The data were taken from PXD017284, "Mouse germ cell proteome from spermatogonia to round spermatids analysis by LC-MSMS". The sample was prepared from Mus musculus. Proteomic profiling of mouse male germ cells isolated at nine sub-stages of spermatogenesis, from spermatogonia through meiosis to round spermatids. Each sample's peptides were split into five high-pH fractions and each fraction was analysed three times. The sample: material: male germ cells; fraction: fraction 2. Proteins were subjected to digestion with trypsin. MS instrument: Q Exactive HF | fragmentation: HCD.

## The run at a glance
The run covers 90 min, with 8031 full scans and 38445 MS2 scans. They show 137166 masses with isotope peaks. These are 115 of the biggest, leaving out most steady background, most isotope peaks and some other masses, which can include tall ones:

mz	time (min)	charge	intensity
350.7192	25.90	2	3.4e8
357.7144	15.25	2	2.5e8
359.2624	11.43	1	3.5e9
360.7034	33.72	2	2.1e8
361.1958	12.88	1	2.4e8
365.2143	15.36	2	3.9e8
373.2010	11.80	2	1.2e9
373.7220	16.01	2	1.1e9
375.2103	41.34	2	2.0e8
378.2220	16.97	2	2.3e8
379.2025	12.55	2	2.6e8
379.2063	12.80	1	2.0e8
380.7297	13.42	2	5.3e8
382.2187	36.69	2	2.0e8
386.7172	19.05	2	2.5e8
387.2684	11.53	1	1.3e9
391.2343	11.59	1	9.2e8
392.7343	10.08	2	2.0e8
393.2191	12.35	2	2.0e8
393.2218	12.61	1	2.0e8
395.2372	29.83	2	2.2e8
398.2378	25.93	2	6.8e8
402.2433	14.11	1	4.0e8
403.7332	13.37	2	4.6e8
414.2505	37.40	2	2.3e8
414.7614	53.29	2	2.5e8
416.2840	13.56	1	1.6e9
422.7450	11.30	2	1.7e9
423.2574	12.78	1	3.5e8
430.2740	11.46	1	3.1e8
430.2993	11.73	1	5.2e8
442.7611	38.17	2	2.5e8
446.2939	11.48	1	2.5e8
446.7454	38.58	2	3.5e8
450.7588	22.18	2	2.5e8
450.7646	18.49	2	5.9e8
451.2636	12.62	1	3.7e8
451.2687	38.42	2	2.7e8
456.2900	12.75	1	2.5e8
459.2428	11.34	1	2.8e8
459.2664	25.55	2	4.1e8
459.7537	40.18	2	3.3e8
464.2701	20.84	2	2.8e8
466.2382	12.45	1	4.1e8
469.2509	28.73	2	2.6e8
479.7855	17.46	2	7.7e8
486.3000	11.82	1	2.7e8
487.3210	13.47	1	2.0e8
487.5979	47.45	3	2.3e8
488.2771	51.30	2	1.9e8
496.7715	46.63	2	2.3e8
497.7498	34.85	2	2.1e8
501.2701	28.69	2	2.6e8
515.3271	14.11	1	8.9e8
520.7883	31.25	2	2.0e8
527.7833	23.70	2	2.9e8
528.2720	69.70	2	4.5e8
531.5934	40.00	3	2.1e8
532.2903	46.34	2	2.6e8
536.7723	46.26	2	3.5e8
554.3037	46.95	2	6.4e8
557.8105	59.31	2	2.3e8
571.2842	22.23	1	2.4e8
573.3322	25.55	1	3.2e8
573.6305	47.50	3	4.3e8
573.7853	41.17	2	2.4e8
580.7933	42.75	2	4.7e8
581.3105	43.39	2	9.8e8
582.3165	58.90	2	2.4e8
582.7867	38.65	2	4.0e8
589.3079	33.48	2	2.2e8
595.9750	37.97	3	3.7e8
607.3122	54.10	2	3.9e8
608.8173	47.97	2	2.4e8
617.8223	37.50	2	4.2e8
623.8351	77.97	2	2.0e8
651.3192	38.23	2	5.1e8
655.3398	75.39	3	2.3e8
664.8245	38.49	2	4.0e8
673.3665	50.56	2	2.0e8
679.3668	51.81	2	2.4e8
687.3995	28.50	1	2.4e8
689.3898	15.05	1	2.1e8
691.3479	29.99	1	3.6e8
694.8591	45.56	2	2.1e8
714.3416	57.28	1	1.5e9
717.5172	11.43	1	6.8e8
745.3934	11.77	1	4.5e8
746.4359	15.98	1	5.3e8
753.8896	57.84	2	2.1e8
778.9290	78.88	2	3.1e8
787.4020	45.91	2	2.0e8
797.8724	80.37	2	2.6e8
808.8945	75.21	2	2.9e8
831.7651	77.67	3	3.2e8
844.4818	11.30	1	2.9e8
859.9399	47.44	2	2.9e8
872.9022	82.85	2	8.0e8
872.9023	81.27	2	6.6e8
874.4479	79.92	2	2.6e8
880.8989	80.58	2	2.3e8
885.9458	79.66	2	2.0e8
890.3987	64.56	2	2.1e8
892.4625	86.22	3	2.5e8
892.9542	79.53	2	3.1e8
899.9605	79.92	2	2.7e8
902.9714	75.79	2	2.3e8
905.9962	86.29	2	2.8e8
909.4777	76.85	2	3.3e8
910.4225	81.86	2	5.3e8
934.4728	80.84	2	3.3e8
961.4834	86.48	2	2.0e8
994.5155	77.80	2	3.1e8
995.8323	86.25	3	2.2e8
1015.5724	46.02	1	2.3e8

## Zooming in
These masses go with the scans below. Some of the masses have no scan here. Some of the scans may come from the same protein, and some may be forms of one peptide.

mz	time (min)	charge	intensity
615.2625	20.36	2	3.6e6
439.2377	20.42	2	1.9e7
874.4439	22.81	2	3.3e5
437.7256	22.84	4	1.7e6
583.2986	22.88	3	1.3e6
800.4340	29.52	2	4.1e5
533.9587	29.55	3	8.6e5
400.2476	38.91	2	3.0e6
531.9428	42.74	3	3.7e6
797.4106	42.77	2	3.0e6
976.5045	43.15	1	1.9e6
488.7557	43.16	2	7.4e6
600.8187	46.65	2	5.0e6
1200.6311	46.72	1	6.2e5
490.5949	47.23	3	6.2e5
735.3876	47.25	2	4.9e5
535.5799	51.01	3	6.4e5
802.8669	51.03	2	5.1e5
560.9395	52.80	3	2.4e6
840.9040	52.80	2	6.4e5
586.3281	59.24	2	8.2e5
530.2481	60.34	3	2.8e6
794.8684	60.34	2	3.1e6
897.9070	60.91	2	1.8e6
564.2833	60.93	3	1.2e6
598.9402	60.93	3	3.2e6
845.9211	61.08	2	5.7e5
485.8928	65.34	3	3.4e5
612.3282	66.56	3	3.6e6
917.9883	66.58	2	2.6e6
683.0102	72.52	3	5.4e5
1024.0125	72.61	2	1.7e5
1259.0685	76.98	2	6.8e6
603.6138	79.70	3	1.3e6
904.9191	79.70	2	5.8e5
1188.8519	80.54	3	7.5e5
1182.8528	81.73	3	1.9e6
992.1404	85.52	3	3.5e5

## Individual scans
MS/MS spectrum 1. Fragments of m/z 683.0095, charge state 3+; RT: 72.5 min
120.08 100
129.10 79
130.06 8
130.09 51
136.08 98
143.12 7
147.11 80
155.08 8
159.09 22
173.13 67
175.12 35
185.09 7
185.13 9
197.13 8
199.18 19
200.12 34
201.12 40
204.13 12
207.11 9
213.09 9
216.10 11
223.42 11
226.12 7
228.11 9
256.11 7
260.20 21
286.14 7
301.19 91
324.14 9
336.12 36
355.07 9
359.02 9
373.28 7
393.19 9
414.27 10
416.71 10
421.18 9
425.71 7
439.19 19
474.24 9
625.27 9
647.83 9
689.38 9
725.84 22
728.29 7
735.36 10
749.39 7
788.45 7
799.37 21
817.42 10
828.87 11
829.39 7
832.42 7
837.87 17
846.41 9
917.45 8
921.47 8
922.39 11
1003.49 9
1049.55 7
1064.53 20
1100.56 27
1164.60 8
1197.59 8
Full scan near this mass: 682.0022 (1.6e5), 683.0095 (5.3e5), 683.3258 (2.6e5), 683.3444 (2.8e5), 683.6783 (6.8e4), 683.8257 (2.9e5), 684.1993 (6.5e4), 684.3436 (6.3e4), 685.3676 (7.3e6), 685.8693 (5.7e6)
Putative IDs: {"ETAHWKPPPWN[Deamidated]DVDILK": 0.90}
Source protein: NADH dehydrogenase [ubiquinone] iron-sulfur protein 2, mitochondrial (Ndufs2, Q91WD5)
Ions assigned: y1+ (147.11), y2+ (260.20), y3+ (373.28), y7+ (817.42), y8+ (1003.49), y9+ (1100.56), y10+ (1197.59), y11++ (647.83), b4+ (439.19), b5+ (625.27), b7++ (425.71), b8++ (474.24), b14++ (837.87), y1-H2O+ (129.10), y1-NH3+ (130.09), b2-H2O+ (213.09), b4-H2O+ (421.18), b6-H2O+ (735.36), b7-H2O++ (416.71), b14-H2O++ (828.87), int PWN[Deamidated]DVD (728.29), Imm-W (159.09)

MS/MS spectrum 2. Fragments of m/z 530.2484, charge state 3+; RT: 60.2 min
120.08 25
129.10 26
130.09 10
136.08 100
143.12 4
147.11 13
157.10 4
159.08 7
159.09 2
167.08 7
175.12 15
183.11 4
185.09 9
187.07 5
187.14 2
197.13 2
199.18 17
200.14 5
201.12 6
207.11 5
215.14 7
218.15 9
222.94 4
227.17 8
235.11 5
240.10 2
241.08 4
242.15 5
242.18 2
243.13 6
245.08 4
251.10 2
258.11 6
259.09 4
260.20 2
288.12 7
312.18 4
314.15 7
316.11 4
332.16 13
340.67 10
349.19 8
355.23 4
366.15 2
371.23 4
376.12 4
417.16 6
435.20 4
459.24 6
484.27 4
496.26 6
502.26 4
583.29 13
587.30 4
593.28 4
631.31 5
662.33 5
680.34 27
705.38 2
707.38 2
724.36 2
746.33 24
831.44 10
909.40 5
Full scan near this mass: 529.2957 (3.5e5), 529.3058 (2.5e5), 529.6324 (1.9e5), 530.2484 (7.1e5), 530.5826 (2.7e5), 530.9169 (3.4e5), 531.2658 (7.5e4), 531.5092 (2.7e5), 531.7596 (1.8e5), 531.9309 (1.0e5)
Putative IDs: {"KLEMEDYPSFMAK": 0.99}
Source protein: Protein AATF (Aatf, Q9JKX4)
Ions assigned: y1+ (147.11), y2+ (218.15), y3+ (349.19), y4+ (496.26), y5+ (583.29), y6+ (680.34), y6++ (340.67), b2+ (242.18), b3+ (371.23), b5+ (631.31), b6+ (746.33), b7+ (909.40), y1-H2O+ (129.10), y1-NH3+ (130.09), y2-H2O+ (200.14), y2-NH3+ (201.12), y6-H2O+ (662.33), int PS-CO (157.10), int PS-H2O (167.08), int PS (185.09), int SF-CO (207.11), int LE-CO (215.14), int SF (235.11), int LE (243.13), int ED (245.08), int PSF-H2O (314.15), int PSF (332.16), int SFM (366.15), int MED (376.12), Imm-F (120.08), Imm-Y (136.08)

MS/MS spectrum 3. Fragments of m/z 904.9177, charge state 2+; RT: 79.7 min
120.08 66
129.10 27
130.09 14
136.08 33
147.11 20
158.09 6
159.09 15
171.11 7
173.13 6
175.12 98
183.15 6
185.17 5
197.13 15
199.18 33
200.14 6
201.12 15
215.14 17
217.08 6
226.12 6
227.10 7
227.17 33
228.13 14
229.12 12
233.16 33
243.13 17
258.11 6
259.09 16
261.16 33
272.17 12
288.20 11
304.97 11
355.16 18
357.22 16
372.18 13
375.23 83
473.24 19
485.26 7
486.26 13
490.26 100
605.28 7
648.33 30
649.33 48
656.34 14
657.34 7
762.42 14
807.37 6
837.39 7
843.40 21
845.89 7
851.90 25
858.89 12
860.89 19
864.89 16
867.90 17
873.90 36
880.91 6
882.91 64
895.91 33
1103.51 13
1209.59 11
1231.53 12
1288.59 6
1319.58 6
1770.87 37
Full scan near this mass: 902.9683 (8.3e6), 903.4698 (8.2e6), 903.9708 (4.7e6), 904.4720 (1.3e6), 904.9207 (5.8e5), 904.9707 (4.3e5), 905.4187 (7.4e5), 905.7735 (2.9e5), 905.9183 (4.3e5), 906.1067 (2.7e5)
Putative IDs: {"LFIGGLSFETTDDSLR with a calcium ion in place of two protons (+37.947 Da); the site is not settled": 0.90}
Source protein: Heterogeneous nuclear ribonucleoprotein A3 (Hnrnpa3, Q8BG05)
Ions assigned: y1+ (175.12), y2+ (288.20), y3+ (375.23), y4+ (490.26), y5+ (605.28), y7+ (807.37), b2+ (261.16), b10+ (1103.51), b12+ (1319.58), y1-NH3+ (158.09), y3-H2O+ (357.22), y4-NH3+ (473.24), a2+ (233.16), precursor-H2O++ (895.91), int IGG (228.13), Imm-F (120.08)

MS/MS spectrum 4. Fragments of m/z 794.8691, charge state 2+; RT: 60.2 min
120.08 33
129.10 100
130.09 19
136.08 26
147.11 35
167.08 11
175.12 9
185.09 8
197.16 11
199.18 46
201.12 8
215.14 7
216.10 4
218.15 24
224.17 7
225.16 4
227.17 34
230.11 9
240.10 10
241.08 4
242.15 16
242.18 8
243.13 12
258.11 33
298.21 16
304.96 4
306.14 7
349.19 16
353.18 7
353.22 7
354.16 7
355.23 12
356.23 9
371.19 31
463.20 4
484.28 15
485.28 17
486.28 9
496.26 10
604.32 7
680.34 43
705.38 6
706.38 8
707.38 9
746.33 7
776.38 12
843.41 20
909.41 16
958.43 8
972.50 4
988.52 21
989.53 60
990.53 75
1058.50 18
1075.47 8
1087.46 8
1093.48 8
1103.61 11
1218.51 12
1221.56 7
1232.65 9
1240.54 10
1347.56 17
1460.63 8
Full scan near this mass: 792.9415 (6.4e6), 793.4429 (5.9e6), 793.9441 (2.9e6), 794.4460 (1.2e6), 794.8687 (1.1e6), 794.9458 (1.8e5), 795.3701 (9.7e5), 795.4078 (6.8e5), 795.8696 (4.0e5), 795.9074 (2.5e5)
Same neutral mass as scan 2, at another charge and at about the same time. Recurring here: that scan's b2+, b6+, b7+, y1+, y2+, y3+, y4+ and y6+.
Putative IDs: {"KLEMEDYPSFMAK": 0.99}
Source protein: Protein AATF (Aatf, Q9JKX4)
Ions assigned: y1+ (147.11), y2+ (218.15), y3+ (349.19), y4+ (496.26), y6+ (680.34), y7+ (843.41), y8+ (958.43), y9+ (1087.46), y10+ (1218.51), y11+ (1347.56), y12+ (1460.63), b2+ (242.18), b6+ (746.33), b7+ (909.41), b9+ (1093.48), b10+ (1240.54), y1-H2O+ (129.10), y1-NH3+ (130.09), y2-NH3+ (201.12), b2-H2O+ (224.17), b2-NH3+ (225.16), b3-H2O+ (353.22), b9-H2O+ (1075.47), int PSFM (463.20), Imm-F (120.08), Imm-Y (136.08)

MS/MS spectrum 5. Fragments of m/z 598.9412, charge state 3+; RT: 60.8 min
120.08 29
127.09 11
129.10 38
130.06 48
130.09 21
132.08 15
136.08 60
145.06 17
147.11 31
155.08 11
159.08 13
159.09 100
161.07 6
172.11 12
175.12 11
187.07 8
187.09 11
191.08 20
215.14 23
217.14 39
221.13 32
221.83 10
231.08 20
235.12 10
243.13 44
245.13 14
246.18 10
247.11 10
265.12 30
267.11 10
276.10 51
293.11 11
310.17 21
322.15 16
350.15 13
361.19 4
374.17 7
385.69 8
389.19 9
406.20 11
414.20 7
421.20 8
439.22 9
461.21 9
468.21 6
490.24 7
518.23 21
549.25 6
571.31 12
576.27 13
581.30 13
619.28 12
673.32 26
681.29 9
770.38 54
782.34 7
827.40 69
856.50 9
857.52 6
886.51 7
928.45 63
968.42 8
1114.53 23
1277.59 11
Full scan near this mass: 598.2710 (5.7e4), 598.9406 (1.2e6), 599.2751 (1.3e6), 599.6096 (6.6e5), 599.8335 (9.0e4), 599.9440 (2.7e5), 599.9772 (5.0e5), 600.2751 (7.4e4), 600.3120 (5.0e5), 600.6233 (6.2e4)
Putative IDs: {"SGMIEYWTGPPHEYK": 0.99}
Source protein: Peptidylprolyl isomerase domain and WD repeat-containing protein 1 (Ppwd1, Q8CEC6)
Ions assigned: y1+ (147.11), y2+ (310.17), y3+ (439.22), y4+ (576.27), y5+ (673.32), y6+ (770.38), y6++ (385.69), y7+ (827.40), y7++ (414.20), y8+ (928.45), y9+ (1114.53), y10+ (1277.59), b2+ (145.06), b3+ (276.10), b4+ (389.19), b5+ (518.23), b6+ (681.29), b8+ (968.42), y1-H2O+ (129.10), y1-NH3+ (130.09), y3-H2O+ (421.20), y9-NH3++ (549.25), a4+ (361.19), int GP-CO (127.09), int GP (155.08), int TG (159.08), int IE-CO (215.14), int MI-CO (217.14), int PH (235.12), int IE (243.13), int MI (245.13), int EY-CO (265.12), int HE (267.11), int EY (293.11), int YW-CO (322.15), int YW (350.15), int MIE (374.17), int IEY (406.20), Imm-Y (136.08), Imm-W (159.09)

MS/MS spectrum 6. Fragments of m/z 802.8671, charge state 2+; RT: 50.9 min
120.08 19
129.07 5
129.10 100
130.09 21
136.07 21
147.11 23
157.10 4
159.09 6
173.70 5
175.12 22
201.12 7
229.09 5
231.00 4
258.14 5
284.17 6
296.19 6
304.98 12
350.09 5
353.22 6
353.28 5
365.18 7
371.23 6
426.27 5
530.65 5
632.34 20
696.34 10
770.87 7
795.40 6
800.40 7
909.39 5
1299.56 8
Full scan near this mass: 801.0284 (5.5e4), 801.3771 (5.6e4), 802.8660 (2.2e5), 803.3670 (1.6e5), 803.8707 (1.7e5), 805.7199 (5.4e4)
Against scan 4, the neutral mass is about 16.00 Da heavier. Recurring here: that scan's b7+ and y1+. Shifted by that mass: that scan's y3+ to 365.18, y6+ to 696.34.
Putative IDs: {"KLEMEDYPSFM[Oxidation]AK": 0.90}
Source protein: Protein AATF (Aatf, Q9JKX4)
Ions assigned: y1+ (147.11), y3+ (365.18), y6+ (696.34), b3+ (371.23), b7+ (909.39), y1-H2O+ (129.10), y1-NH3+ (130.09), y2-NH3+ (201.12), y6-CH4SO+ (632.34), b3-H2O+ (353.22), Imm-F (120.08), Imm-Y (136.07)

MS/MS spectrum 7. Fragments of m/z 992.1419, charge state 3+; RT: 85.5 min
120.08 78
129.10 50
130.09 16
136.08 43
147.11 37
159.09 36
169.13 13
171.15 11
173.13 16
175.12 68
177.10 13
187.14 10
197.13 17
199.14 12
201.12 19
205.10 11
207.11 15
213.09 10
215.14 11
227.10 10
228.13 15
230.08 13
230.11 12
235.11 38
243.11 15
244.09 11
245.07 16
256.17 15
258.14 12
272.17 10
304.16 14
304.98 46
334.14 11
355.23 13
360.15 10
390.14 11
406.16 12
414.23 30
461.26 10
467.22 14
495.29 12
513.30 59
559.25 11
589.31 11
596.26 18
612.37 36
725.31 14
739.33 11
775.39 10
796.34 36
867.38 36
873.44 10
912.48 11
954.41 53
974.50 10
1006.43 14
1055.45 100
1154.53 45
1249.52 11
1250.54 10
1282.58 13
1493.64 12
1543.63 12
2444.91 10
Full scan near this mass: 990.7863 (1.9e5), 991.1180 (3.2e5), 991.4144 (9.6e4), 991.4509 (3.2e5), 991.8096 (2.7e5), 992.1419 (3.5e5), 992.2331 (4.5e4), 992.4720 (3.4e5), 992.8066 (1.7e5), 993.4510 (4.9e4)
Putative IDs: {"VVGVSAVVGTGFDELC[Carbamidomethyl]TQVTSAAEEYER at M+1": 0.99}
Source protein: GPN-loop GTPase 1 (Gpn1, Q8VCE2)
Ions assigned: y1+ (175.12), y2+ (304.16), y3+ (467.22), y4+ (596.26), y5+ (725.31), y6+ (796.34), y7+ (867.38), y8+ (954.41), y9+ (1055.45), y10+ (1154.53), y11+ (1282.58), b2+ (199.14), b3+ (256.17), b4+ (355.23), b6+ (513.30), b7+ (612.37), b6-H2O+ (495.29), a2+ (171.15), int VT-CO (173.13), int GF-CO (177.10), int VT (201.12), int GF (205.10), int QV (228.13), int TQ (230.11), int DE (245.07), int VSA (258.14), int C[Carbamidomethyl]TQ (390.14), Imm-F (120.08), Imm-Y (136.08)

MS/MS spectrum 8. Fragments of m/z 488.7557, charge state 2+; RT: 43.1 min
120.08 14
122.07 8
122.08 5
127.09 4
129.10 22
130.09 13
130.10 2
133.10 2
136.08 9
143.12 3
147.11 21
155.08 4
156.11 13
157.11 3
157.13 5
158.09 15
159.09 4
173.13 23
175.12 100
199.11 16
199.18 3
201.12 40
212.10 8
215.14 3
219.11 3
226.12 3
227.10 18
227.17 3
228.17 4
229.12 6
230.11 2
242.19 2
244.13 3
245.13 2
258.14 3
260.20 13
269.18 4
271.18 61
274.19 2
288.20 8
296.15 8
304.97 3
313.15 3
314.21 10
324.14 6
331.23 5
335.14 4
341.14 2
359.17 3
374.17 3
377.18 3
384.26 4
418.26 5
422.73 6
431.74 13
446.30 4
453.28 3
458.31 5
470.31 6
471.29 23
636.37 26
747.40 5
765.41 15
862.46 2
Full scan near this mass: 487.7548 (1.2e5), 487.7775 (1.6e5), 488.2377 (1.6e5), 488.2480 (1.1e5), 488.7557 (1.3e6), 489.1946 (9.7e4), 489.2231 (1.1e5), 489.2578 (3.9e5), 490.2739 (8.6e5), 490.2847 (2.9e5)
Putative IDs: {"GGPEFASALK": 0.99}
Source protein: Protein AATF (Aatf, Q9JKX4)
Ions assigned: y1+ (147.11), y2+ (260.20), y3+ (331.23), y4+ (418.26), y6+ (636.37), y7+ (765.41), y8+ (862.46), y8++ (431.74), b3+ (212.10), b4+ (341.14), y1-H2O+ (129.10), y1-NH3+ (130.09), y2-H2O+ (242.19), y3-NH3+ (314.21), y5-H2O+ (471.29), y7-H2O+ (747.40), y8-H2O++ (422.73), a4+ (313.15), int ASA (230.11), int PEF (374.17), int FASA (377.18), Imm-F (120.08)

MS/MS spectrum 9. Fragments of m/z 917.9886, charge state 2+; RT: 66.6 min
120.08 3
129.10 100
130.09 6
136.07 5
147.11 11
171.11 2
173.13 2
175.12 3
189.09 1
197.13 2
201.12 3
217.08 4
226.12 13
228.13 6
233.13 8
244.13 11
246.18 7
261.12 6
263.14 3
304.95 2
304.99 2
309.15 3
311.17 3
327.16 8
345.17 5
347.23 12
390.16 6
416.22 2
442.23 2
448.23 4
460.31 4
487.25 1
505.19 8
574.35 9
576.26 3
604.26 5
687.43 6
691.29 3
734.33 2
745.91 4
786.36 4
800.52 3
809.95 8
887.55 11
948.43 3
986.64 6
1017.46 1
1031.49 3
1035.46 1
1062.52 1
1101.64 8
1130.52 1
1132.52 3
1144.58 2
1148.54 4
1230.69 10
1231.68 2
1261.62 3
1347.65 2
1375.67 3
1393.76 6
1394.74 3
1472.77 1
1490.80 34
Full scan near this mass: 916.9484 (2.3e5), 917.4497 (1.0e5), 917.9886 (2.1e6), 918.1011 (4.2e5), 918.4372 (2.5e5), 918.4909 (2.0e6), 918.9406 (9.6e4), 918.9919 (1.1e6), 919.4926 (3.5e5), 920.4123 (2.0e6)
Putative IDs: {"TDKPYEDVSIINITVK": 0.99}
Source protein: Peptidylprolyl isomerase domain and WD repeat-containing protein 1 (Ppwd1, Q8CEC6)
Ions assigned: y1+ (147.11), y2+ (246.18), y3+ (347.23), y4+ (460.31), y5+ (574.35), y6+ (687.43), y7+ (800.52), y8+ (887.55), y10+ (1101.64), y11+ (1230.69), y12+ (1393.76), y13+ (1490.80), y13++ (745.91), y14++ (809.95), b2+ (217.08), b3+ (345.17), b4+ (442.23), b6+ (734.33), b8+ (948.43), b9+ (1035.46), b10+ (1148.54), b11+ (1261.62), b12+ (1375.67), y1-H2O+ (129.10), y1-NH3+ (130.09), b3-H2O+ (327.16), a2+ (189.09), int SI-CO (173.13), int SI (201.12), int IN (228.13), int PY-CO (233.13), int DK (244.13), int PY (261.12), int PYE (390.16), int PYED (505.19), int PYEDV (604.26), int PYEDVS (691.29), Imm-Y (136.07)

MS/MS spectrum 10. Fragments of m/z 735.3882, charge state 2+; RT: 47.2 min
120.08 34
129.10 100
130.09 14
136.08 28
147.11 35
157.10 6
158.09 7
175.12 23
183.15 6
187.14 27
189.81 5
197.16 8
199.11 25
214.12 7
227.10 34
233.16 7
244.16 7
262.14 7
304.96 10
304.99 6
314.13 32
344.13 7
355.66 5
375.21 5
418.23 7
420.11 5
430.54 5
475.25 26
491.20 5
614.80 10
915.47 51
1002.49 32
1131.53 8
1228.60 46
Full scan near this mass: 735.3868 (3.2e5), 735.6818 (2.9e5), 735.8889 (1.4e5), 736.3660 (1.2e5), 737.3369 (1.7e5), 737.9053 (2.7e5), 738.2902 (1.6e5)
Putative IDs: {"KLPESPLEIQC[Carbamidomethyl]R": 0.90}
Source protein: Asparagine synthetase domain-containing protein 1 (Asnsd1, Q8BFS9)
Ions assigned: y1+ (175.12), y7+ (915.47), y8+ (1002.49), y9+ (1131.53), y10+ (1228.60), y10++ (614.80), y1-NH3+ (158.09), int PES (314.13)

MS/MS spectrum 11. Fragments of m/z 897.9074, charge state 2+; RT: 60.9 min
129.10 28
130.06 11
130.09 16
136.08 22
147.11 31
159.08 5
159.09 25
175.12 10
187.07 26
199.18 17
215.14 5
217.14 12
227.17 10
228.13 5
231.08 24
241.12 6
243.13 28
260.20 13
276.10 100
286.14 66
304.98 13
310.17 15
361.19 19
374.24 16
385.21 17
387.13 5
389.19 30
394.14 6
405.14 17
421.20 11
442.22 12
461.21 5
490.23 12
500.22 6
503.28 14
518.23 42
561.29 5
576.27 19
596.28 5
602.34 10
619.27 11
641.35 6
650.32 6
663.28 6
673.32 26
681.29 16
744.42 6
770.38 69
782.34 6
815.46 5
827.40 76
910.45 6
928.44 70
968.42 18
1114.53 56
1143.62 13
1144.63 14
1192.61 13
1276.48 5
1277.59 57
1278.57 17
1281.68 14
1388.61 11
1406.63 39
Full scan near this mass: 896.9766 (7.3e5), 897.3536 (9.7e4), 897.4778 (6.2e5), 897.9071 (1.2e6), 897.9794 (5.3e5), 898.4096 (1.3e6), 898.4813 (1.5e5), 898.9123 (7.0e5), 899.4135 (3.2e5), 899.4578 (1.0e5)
Same neutral mass as scan 5, at another charge and at about the same time. Shared peaks include scan 5's y2+, y4+, y5+, y6+, y7+, y8+, y9+ and y10+.
Putative IDs: {"SGMIEYWTGPPHEYK": 0.99}
Source protein: Peptidylprolyl isomerase domain and WD repeat-containing protein 1 (Ppwd1, Q8CEC6)
Ions assigned: y1+ (147.11), y2+ (310.17), y4+ (576.27), y5+ (673.32), y6+ (770.38), y7+ (827.40), y8+ (928.44), y9+ (1114.53), y10+ (1277.59), y11+ (1406.63), b3+ (276.10), b4+ (389.19), b5+ (518.23), b6+ (681.29), b8+ (968.42), y1-H2O+ (129.10), y1-NH3+ (130.09), y3-H2O+ (421.20), y11-H2O+ (1388.61), b5-H2O+ (500.22), b6-H2O+ (663.28), a4+ (361.19), a5+ (490.23), int TG (159.08), int IE-CO (215.14), int IE (243.13), int PPHE (461.21), Imm-Y (136.08), Imm-W (159.09)
Likely interfering peptide: DAVVQHSQLAAAVENLK (2+, m/z 896.98): b2+ (187.07), y2+ (260.20), b3+ (286.14), y3+ (374.24), b4+ (385.21), y4+ (503.28), y5+ (602.34), b6+ (650.32), y7+ (744.42), y8+ (815.46), y11+ (1143.62)

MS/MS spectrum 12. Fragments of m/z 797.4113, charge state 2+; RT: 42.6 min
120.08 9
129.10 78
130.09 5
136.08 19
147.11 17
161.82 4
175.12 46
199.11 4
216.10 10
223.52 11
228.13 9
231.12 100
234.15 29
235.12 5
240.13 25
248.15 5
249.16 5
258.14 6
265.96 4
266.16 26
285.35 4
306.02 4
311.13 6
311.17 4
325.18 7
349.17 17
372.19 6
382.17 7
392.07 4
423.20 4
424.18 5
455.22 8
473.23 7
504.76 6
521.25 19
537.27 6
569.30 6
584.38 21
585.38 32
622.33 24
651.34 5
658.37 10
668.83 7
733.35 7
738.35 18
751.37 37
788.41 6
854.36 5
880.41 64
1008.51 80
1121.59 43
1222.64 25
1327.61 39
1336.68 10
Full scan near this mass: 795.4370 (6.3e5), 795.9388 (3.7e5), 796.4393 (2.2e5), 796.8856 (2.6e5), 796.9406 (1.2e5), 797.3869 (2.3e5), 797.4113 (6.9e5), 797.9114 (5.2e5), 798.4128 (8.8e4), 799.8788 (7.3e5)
Putative IDs: {"GSLNTLKEEGNLYR": 0.99}
Source protein: Protein misato homolog 1 (Msto1, Q2YDW2)
Ions assigned: y1+ (175.12), y5+ (622.33), y6+ (751.37), y7+ (880.41), y8+ (1008.51), y8++ (504.76), y9+ (1121.59), y10+ (1222.64), y11+ (1336.68), y11++ (668.83), b3+ (258.14), b4+ (372.19), b5+ (473.23), y6-H2O+ (733.35), b3-H2O+ (240.13), b5-H2O+ (455.22), precursor-H2O++ (788.41), int NT (216.10), int LN (228.13), Imm-Y (136.08)

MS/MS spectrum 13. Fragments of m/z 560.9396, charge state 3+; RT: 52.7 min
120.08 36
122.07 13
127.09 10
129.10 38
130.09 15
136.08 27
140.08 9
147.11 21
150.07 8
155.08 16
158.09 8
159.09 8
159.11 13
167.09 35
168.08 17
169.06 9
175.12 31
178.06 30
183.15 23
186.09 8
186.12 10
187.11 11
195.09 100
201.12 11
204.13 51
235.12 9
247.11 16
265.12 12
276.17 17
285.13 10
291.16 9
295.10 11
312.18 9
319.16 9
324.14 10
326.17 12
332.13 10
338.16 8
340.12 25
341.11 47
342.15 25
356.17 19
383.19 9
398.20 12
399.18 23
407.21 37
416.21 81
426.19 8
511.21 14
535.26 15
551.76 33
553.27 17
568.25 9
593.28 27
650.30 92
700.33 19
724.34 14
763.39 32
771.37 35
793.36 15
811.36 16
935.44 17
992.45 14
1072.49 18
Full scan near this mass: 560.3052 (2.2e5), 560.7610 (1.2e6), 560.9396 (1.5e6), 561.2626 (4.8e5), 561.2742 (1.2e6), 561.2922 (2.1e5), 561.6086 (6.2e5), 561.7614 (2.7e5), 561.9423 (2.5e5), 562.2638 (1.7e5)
Putative IDs: {"GHFGPIN[Deamidated]SVAFHPDGK": 0.99}
Source protein: Eukaryotic translation initiation factor 3 subunit I (Eif3i, Q9QZD9)
Ions assigned: y1+ (147.11), y2+ (204.13), y3+ (319.16), y4+ (416.21), y5+ (553.27), y6+ (700.33), y7+ (771.37), y10+ (1072.49), b2+ (195.09), b3+ (342.15), b4+ (399.18), b7+ (724.34), y1-H2O+ (129.10), y1-NH3+ (130.09), y2-H2O+ (186.12), y2-NH3+ (187.11), y4-H2O+ (398.20), y5-H2O+ (535.26), b3-H2O+ (324.14), b8-H2O+ (793.36), a2+ (167.09), int GP-CO (127.09), int GP (155.08), int HP (235.12), int HF (285.13), int PIN[Deamidated] (326.17), int AFH (356.17), int GPIN[Deamidated] (383.19), Imm-F (120.08)

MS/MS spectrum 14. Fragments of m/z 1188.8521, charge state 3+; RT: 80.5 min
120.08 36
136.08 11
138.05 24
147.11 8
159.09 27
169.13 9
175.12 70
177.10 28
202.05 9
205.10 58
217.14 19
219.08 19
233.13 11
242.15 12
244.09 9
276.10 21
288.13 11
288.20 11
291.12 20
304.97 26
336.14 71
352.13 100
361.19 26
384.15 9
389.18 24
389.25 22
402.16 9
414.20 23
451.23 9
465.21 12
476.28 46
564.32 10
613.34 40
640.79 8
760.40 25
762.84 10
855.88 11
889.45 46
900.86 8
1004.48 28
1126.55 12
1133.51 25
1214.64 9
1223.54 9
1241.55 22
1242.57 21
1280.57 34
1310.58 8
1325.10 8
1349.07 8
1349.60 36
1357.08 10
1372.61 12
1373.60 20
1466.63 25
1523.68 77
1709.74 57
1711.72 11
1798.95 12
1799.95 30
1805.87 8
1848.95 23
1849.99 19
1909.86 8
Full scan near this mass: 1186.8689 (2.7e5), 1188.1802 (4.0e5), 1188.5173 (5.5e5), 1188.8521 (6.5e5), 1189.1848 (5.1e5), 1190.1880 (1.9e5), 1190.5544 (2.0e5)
Putative IDs: {"GFM[Oxidation]IQTGDPTGTGMGGESIWGGEFEDEFHSTLR at M+2": 0.70, "GFMIQTGDPTGTGM[Oxidation]GGESIWGGEFEDEFHSTLR at M+2": 0.25}
Too few site-determining ions to place the modification firmly.
Source protein: Peptidylprolyl isomerase domain and WD repeat-containing protein 1 (Ppwd1, Q8CEC6)
Ions assigned, taking the likeliest candidate: y1+ (175.12), y2+ (288.20), y3+ (389.25), y4+ (476.28), y5+ (613.34), y6+ (760.40), y7+ (889.45), y8+ (1004.48), y9+ (1133.51), y10+ (1280.57), y10++ (640.79), y12+ (1466.63), y13+ (1523.68), y14+ (1709.74), y16+ (1909.86), y25++ (1349.07), b2+ (205.10), b3+ (352.13), b4+ (465.21), b3-CH4SO+ (288.13), a2+ (177.10), int IQ (242.15), int GGE (244.09), int M[Oxidation]IQ (389.18), int QTGD (402.16), int PTGTG (414.20), Imm-F (120.08), Imm-W (159.09)

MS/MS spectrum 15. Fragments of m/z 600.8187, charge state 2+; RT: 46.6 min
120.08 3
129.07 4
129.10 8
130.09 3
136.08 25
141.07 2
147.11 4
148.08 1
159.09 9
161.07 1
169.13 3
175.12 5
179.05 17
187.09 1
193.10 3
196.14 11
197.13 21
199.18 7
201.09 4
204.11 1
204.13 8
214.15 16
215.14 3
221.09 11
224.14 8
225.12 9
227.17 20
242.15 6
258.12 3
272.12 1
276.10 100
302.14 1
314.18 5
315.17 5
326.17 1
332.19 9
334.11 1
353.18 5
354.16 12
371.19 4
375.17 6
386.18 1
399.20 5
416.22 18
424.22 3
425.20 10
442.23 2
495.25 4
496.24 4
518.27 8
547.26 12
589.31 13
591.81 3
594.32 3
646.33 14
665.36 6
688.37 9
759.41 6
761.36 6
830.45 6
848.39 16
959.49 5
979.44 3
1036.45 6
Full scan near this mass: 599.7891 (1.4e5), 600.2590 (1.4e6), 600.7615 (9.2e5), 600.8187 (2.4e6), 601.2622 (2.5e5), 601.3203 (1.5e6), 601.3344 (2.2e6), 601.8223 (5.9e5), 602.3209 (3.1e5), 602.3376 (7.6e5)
Putative IDs: {"QLEAAVAWQGK": 0.99}
Source protein: Protein misato homolog 1 (Msto1, Q2YDW2)
Ions assigned: y1+ (147.11), y2+ (204.13), y3+ (332.19), y4+ (518.27), y5+ (589.31), y6+ (688.37), y7+ (759.41), y8+ (830.45), y9+ (959.49), b2+ (242.15), b3+ (371.19), b4+ (442.23), y1-H2O+ (129.10), y1-NH3+ (130.09), y3-H2O+ (314.18), b2-H2O+ (224.14), b2-NH3+ (225.12), b3-H2O+ (353.18), b3-NH3+ (354.16), b4-H2O+ (424.22), b4-NH3+ (425.20), b5-H2O+ (495.25), b5-NH3+ (496.24), b6-H2O+ (594.32), b7-H2O+ (665.36), a2+ (214.15), precursor-H2O++ (591.81), int EAA (272.12), int AWQ (386.18), Imm-W (159.09)

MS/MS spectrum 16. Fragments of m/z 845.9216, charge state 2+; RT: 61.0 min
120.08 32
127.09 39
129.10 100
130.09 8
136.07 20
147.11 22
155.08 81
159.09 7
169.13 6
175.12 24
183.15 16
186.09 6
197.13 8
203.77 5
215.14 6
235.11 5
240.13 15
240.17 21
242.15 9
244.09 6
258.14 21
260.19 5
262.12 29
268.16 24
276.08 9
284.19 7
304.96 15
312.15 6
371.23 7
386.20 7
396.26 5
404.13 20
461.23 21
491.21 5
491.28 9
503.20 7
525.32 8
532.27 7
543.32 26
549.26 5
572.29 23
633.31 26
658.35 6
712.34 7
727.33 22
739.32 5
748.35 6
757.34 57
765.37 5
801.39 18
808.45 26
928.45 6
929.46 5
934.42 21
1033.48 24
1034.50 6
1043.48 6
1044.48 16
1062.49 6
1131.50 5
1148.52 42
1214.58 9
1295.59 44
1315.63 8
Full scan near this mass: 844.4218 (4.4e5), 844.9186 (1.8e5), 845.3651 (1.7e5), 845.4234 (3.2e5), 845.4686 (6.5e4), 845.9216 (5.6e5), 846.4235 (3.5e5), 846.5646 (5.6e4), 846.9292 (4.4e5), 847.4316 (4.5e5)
Putative IDs: {"GPIKFN[Deamidated]VWDTAGQEK": 0.99}
Source protein: GTP-binding nuclear protein Ran (Ran, P62827) (or a close relative)
Ions assigned: y1+ (147.11), y4+ (461.23), y5+ (532.27), y6+ (633.31), y7+ (748.35), y8+ (934.42), y9+ (1033.48), y10+ (1148.52), y11+ (1295.59), y12++ (712.34), b2+ (155.08), b3+ (268.16), b4+ (396.26), b5+ (543.32), b6+ (658.35), y1-H2O+ (129.10), y1-NH3+ (130.09), y2-H2O+ (258.14), y3-H2O+ (386.20), y10-NH3+ (1131.50), b5-H2O+ (525.32), a2+ (127.09), a3+ (240.17), int GQ (186.09), Imm-F (120.08), Imm-W (159.09)

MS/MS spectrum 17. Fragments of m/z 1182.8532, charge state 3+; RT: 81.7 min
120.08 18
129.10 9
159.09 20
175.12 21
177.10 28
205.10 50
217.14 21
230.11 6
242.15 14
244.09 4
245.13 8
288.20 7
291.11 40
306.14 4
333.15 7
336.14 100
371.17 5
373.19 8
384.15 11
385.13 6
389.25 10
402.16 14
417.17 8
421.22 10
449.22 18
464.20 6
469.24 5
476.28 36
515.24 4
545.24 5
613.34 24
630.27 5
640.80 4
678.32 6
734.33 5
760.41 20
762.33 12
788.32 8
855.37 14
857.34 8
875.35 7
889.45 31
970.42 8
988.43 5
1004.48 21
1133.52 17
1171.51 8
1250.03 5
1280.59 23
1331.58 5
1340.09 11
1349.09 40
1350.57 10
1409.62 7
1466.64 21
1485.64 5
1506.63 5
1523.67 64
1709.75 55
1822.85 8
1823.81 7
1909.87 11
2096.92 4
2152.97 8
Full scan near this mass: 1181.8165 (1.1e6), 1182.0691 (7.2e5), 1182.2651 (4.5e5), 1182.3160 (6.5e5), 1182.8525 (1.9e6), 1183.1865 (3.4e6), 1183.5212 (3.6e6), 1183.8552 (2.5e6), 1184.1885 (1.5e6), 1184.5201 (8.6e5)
Putative IDs: {"GFMIQTGDPTGTGMGGESIWGGEFEDEFHSTLR": 0.99}
Source protein: Peptidylprolyl isomerase domain and WD repeat-containing protein 1 (Ppwd1, Q8CEC6)
Ions assigned: y1+ (175.12), y2+ (288.20), y3+ (389.25), y4+ (476.28), y5+ (613.34), y6+ (760.41), y7+ (889.45), y8+ (1004.48), y9+ (1133.52), y10+ (1280.59), y10++ (640.80), y11+ (1409.62), y12+ (1466.64), y13+ (1523.67), y13++ (762.33), y14+ (1709.75), y14++ (855.37), y16+ (1909.87), y23++ (1250.03), y25++ (1349.09), y28++ (1485.64), b2+ (205.10), b3+ (336.14), b4+ (449.22), b6+ (678.32), y13-NH3+ (1506.63), y25-H2O++ (1340.09), a2+ (177.10), a4+ (421.22), int MI-CO (217.14), int QT (230.11), int IQ (242.15), int GGE (244.09), int MI (245.13), int MIQ (373.19), int QTGD (402.16), int PTGTGM (545.24), Imm-F (120.08), Imm-W (159.09)

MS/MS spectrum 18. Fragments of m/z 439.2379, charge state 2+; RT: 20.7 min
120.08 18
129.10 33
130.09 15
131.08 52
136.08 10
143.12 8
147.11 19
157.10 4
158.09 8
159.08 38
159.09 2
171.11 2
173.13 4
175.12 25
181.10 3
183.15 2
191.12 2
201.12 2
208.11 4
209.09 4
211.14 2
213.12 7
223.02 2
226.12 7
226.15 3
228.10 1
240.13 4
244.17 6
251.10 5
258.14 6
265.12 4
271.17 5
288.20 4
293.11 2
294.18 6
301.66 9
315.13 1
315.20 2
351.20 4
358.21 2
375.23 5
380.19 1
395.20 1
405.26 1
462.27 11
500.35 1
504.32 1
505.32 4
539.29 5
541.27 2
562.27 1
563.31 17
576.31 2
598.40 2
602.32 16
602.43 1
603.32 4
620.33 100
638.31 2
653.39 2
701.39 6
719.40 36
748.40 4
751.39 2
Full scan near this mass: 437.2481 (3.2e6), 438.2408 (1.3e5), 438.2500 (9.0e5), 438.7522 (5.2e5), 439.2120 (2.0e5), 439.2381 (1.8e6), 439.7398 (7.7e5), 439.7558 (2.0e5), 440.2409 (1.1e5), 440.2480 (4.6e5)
Putative IDs: {"SAVGTSSLR": 0.99}
Source protein: Porphobilinogen deaminase (Hmbs, P22907)
Ions assigned: y1+ (175.12), y2+ (288.20), y3+ (375.23), y4+ (462.27), y5+ (563.31), y6+ (620.33), y7+ (719.40), b2+ (159.08), b3+ (258.14), y1-NH3+ (158.09), y2-NH3+ (271.17), y3-NH3+ (358.21), y6-H2O+ (602.32), y6-H2O++ (301.66), y7-H2O+ (701.39), y7-H2O++ (351.20), b3-H2O+ (240.13), a2+ (131.08), int VG-CO (129.10), int AV-CO (143.12), int VG (157.10), int AV (171.11), int SL-CO (173.13), int SL (201.12)

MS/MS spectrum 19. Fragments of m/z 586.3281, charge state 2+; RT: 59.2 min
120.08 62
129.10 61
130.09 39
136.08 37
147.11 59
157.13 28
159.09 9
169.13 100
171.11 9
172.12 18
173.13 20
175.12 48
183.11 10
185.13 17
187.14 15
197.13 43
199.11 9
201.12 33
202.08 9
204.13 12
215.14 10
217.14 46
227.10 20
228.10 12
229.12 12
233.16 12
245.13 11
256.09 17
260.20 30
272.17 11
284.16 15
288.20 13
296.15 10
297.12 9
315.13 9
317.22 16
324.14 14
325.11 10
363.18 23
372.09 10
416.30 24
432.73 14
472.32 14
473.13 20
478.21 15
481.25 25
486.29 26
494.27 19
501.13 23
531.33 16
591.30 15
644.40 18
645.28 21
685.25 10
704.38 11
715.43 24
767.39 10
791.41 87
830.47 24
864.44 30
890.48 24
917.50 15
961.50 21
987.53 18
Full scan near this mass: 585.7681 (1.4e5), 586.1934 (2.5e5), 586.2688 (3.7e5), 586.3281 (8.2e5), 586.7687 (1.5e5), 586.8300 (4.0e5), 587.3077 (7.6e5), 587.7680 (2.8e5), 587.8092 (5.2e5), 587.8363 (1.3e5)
Putative IDs: {"LAPVSLLDTDK": 0.99}
Source protein: Protein AATF (Aatf, Q9JKX4)
Ions assigned: y1+ (147.11), y3+ (363.18), y4+ (478.21), y5+ (591.30), y5++ (296.15), y6+ (704.38), y7+ (791.41), y8+ (890.48), y9+ (987.53), y9++ (494.27), b2+ (185.13), y1-H2O+ (129.10), y1-NH3+ (130.09), a2+ (157.13), int PVS (284.16)

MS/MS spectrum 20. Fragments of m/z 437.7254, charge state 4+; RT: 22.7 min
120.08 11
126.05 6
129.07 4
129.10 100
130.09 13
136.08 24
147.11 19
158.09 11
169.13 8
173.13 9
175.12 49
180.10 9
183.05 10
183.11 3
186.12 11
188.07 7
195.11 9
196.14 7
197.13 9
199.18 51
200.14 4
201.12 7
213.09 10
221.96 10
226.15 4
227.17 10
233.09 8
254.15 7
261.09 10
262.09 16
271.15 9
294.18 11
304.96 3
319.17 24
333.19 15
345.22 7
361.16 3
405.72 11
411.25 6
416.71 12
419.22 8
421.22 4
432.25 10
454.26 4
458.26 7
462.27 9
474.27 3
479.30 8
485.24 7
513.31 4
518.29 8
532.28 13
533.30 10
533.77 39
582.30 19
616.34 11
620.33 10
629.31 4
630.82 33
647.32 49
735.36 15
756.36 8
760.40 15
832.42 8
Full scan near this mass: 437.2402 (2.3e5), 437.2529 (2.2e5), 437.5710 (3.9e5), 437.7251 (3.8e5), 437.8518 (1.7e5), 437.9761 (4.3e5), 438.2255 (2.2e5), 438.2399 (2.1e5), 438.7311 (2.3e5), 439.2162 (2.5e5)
Putative IDs: {"MEVKPPPGRPQPDSGR": 0.99}
Source protein: Heterogeneous nuclear ribonucleoprotein A3 (Hnrnpa3, Q8BG05)
Ions assigned: y1+ (175.12), y3+ (319.17), y7+ (756.36), y9++ (485.24), y10++ (533.77), y11++ (582.30), y12++ (630.82), b2+ (261.09), y1-NH3+ (158.09), a2+ (233.09)

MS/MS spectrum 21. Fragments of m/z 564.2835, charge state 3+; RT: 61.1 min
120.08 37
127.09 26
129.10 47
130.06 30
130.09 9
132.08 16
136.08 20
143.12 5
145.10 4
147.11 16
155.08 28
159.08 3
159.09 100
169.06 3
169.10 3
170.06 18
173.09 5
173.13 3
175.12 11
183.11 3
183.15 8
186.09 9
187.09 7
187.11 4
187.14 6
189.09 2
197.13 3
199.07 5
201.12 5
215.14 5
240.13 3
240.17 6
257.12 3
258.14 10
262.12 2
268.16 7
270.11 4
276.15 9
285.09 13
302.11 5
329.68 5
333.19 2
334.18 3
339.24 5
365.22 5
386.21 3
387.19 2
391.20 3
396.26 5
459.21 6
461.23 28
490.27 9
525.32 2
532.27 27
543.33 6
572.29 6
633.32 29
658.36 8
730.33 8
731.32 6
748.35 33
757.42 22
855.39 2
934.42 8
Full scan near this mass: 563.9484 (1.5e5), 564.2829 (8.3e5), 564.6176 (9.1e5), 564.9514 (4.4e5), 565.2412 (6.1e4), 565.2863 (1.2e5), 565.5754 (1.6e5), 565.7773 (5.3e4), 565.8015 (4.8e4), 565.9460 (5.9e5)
The same neutral mass as scan 16, at another charge and at about the same time. The peaks in common include that scan's b5+, b6+, y1+, y4+, y5+, y6+, y7+ and y8+.
Putative IDs: {"GPIKFN[Deamidated]VWDTAGQEK": 0.99}
Source protein: GTP-binding nuclear protein Ran (Ran, P62827) (or a close relative)
Ions assigned: y1+ (147.11), y2+ (276.15), y4+ (461.23), y5+ (532.27), y6+ (633.32), y7+ (748.35), y8+ (934.42), b2+ (155.08), b3+ (268.16), b4+ (396.26), b5+ (543.33), b6+ (658.36), b6++ (329.68), b7+ (757.42), y1-H2O+ (129.10), y1-NH3+ (130.09), y2-H2O+ (258.14), y3-H2O+ (386.21), y3-NH3+ (387.19), y7-H2O+ (730.33), y7-NH3+ (731.32), y8-NH3++ (459.21), b5-H2O+ (525.32), a2+ (127.09), a3+ (240.17), int TA-CO (145.10), int TA (173.09), int GQ (186.09), int AGQ (257.12), int WD (302.11), int PIK (339.24), int KFN[Deamidated] (391.20), int KFN[Deamidated]V (490.27), Imm-F (120.08), Imm-W (159.09)

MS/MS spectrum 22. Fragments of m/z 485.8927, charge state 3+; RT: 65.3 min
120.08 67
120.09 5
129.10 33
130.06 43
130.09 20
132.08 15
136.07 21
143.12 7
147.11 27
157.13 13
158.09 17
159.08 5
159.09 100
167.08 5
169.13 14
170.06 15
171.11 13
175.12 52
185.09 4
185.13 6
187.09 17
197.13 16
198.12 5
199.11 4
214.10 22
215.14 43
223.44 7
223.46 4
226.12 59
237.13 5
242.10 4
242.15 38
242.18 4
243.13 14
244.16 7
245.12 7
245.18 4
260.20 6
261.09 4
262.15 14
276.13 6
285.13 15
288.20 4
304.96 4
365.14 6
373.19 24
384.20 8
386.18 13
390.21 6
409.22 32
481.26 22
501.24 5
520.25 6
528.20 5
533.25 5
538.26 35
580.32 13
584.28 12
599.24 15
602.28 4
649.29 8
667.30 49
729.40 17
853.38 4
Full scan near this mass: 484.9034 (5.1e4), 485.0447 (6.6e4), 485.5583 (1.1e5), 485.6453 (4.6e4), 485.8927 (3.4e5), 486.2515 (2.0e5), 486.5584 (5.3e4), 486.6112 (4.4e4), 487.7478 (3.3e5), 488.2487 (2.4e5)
Putative IDs: {"PQFQTWEEFSR at M+1": 0.99}
Source protein: Signal recognition particle 9 kDa protein (Srp9, P49962)
Ions assigned: y1+ (175.12), y2+ (262.15), y3+ (409.22), y4+ (538.26), y5+ (667.30), y6+ (853.38), b2+ (226.12), b3+ (373.19), b4+ (501.24), y1-NH3+ (158.09), y2-NH3+ (245.12), y4-H2O+ (520.25), y5-H2O+ (649.29), b5-H2O+ (584.28), a2+ (198.12), int QF (276.13), Imm-F (120.08), Imm-W (159.09)

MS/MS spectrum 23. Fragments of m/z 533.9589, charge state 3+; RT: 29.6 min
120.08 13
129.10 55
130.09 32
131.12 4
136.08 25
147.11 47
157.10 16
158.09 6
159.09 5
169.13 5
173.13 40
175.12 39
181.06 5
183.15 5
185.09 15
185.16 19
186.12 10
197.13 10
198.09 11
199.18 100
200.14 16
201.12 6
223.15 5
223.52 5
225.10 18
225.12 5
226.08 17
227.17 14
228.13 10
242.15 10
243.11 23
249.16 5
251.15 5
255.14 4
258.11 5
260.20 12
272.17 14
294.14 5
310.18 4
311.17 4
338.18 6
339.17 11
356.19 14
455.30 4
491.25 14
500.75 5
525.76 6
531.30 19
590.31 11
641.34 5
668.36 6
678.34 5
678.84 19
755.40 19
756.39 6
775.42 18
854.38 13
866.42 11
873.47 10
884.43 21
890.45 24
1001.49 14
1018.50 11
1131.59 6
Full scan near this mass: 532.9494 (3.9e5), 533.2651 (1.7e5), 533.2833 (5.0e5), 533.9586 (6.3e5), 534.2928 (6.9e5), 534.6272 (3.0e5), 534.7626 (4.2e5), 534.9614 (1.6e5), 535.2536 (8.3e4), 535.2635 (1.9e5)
Putative IDs: {"LIQNIQN[Deamidated]GKENSIK": 0.99}
Source protein: Protein misato homolog 1 (Msto1, Q2YDW2)
Ions assigned: y1+ (147.11), y2+ (260.20), y5+ (590.31), y7+ (775.42), y8+ (890.45), y9+ (1018.50), y10+ (1131.59), b2+ (227.17), y1-H2O+ (129.10), y1-NH3+ (130.09), y9-NH3+ (1001.49), y9-H2O++ (500.75), y12-H2O++ (678.34), y12-NH3++ (678.84), a2+ (199.18), int IQN (356.19)

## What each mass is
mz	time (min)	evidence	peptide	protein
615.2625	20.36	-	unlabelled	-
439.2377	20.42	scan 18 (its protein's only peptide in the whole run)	SAVGTSSLR	Hmbs (rests on one peptide)
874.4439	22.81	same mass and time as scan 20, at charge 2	MEVKPPPGRPQPDSGR	Hnrnpa3
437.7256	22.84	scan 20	MEVKPPPGRPQPDSGR	Hnrnpa3
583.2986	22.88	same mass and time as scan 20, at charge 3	MEVKPPPGRPQPDSGR	Hnrnpa3
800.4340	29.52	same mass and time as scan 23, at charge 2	LIQNIQN[Deamidated]GKENSIK	Msto1
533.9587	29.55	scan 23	LIQNIQN[Deamidated]GKENSIK	Msto1
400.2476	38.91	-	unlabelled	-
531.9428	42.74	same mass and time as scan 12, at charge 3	GSLNTLKEEGNLYR	Msto1
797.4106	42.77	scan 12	GSLNTLKEEGNLYR	Msto1
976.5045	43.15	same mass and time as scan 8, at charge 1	GGPEFASALK	Aatf
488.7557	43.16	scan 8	GGPEFASALK	Aatf
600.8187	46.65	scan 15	QLEAAVAWQGK	Msto1
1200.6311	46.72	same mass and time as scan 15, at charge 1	QLEAAVAWQGK	Msto1
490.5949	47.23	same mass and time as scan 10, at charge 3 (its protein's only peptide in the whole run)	KLPESPLEIQC[Carbamidomethyl]R	Asnsd1 (rests on one peptide)
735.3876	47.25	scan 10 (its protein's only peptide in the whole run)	KLPESPLEIQC[Carbamidomethyl]R	Asnsd1 (rests on one peptide)
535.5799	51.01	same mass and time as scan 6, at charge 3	KLEMEDYPSFM[Oxidation]AK	Aatf
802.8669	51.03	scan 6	KLEMEDYPSFM[Oxidation]AK	Aatf
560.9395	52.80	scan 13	GHFGPIN[Deamidated]SVAFHPDGK	Eif3i
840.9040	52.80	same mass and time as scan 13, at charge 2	GHFGPIN[Deamidated]SVAFHPDGK	Eif3i
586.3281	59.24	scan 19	LAPVSLLDTDK	Aatf
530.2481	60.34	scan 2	KLEMEDYPSFMAK	Aatf
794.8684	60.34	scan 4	KLEMEDYPSFMAK	Aatf
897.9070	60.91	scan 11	SGMIEYWTGPPHEYK	Ppwd1
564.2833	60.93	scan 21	GPIKFN[Deamidated]VWDTAGQEK	Ran (or a close relative)
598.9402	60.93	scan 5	SGMIEYWTGPPHEYK	Ppwd1
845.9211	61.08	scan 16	GPIKFN[Deamidated]VWDTAGQEK	Ran (or a close relative)
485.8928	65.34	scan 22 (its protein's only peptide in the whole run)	PQFQTWEEFSR at M+1	Srp9 (rests on one peptide)
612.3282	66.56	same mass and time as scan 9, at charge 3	TDKPYEDVSIINITVK	Ppwd1
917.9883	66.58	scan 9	TDKPYEDVSIINITVK	Ppwd1
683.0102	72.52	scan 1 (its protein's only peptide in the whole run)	ETAHWKPPPWN[Deamidated]DVDILK	Ndufs2 (rests on one peptide)
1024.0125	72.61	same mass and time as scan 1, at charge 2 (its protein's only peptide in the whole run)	ETAHWKPPPWN[Deamidated]DVDILK	Ndufs2 (rests on one peptide)
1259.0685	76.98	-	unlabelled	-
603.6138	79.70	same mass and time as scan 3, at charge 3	LFIGGLSFETTDDSLR plus a calcium ion in place of two protons (+37.947 Da), site not determined	Hnrnpa3
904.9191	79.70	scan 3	LFIGGLSFETTDDSLR + a calcium ion in place of two protons (+37.947 Da) (site open)	Hnrnpa3
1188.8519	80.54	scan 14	GFM[Oxidation]IQTGDPTGTGMGGESIWGGEFEDEFHSTLR at M+2 (site uncertain)	Ppwd1
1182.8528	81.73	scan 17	GFMIQTGDPTGTGMGGESIWGGEFEDEFHSTLR	Ppwd1
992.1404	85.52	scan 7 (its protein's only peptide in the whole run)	VVGVSAVVGTGFDELC[Carbamidomethyl]TQVTSAAEEYER at M+1	Gpn1 (rests on one peptide)

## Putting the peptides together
- Scans 2, 4, 6, 8 and 19: 3 peptides of Protein AATF (Aatf, Q9JKX4). These scans cover residues 58-68, 234-243 and 308-320 of its 526 residues.
- Scans 3 and 20: 2 peptides of Heterogeneous nuclear ribonucleoprotein A3 (Hnrnpa3, Q8BG05). These scans cover residues 1-16 and 37-52 of its 379 residues.
- Scans 5, 9, 11, 14 and 17: 3 peptides of Peptidylprolyl isomerase domain and WD repeat-containing protein 1 (Ppwd1, Q8CEC6). These scans cover residues 244-258, 539-571 and 631-646 of its 646 residues.
- Scans 12, 15 and 23: 3 peptides of Protein misato homolog 1 (Msto1, Q2YDW2). These scans cover residues 74-87, 90-100 and 135-148 of its 556 residues.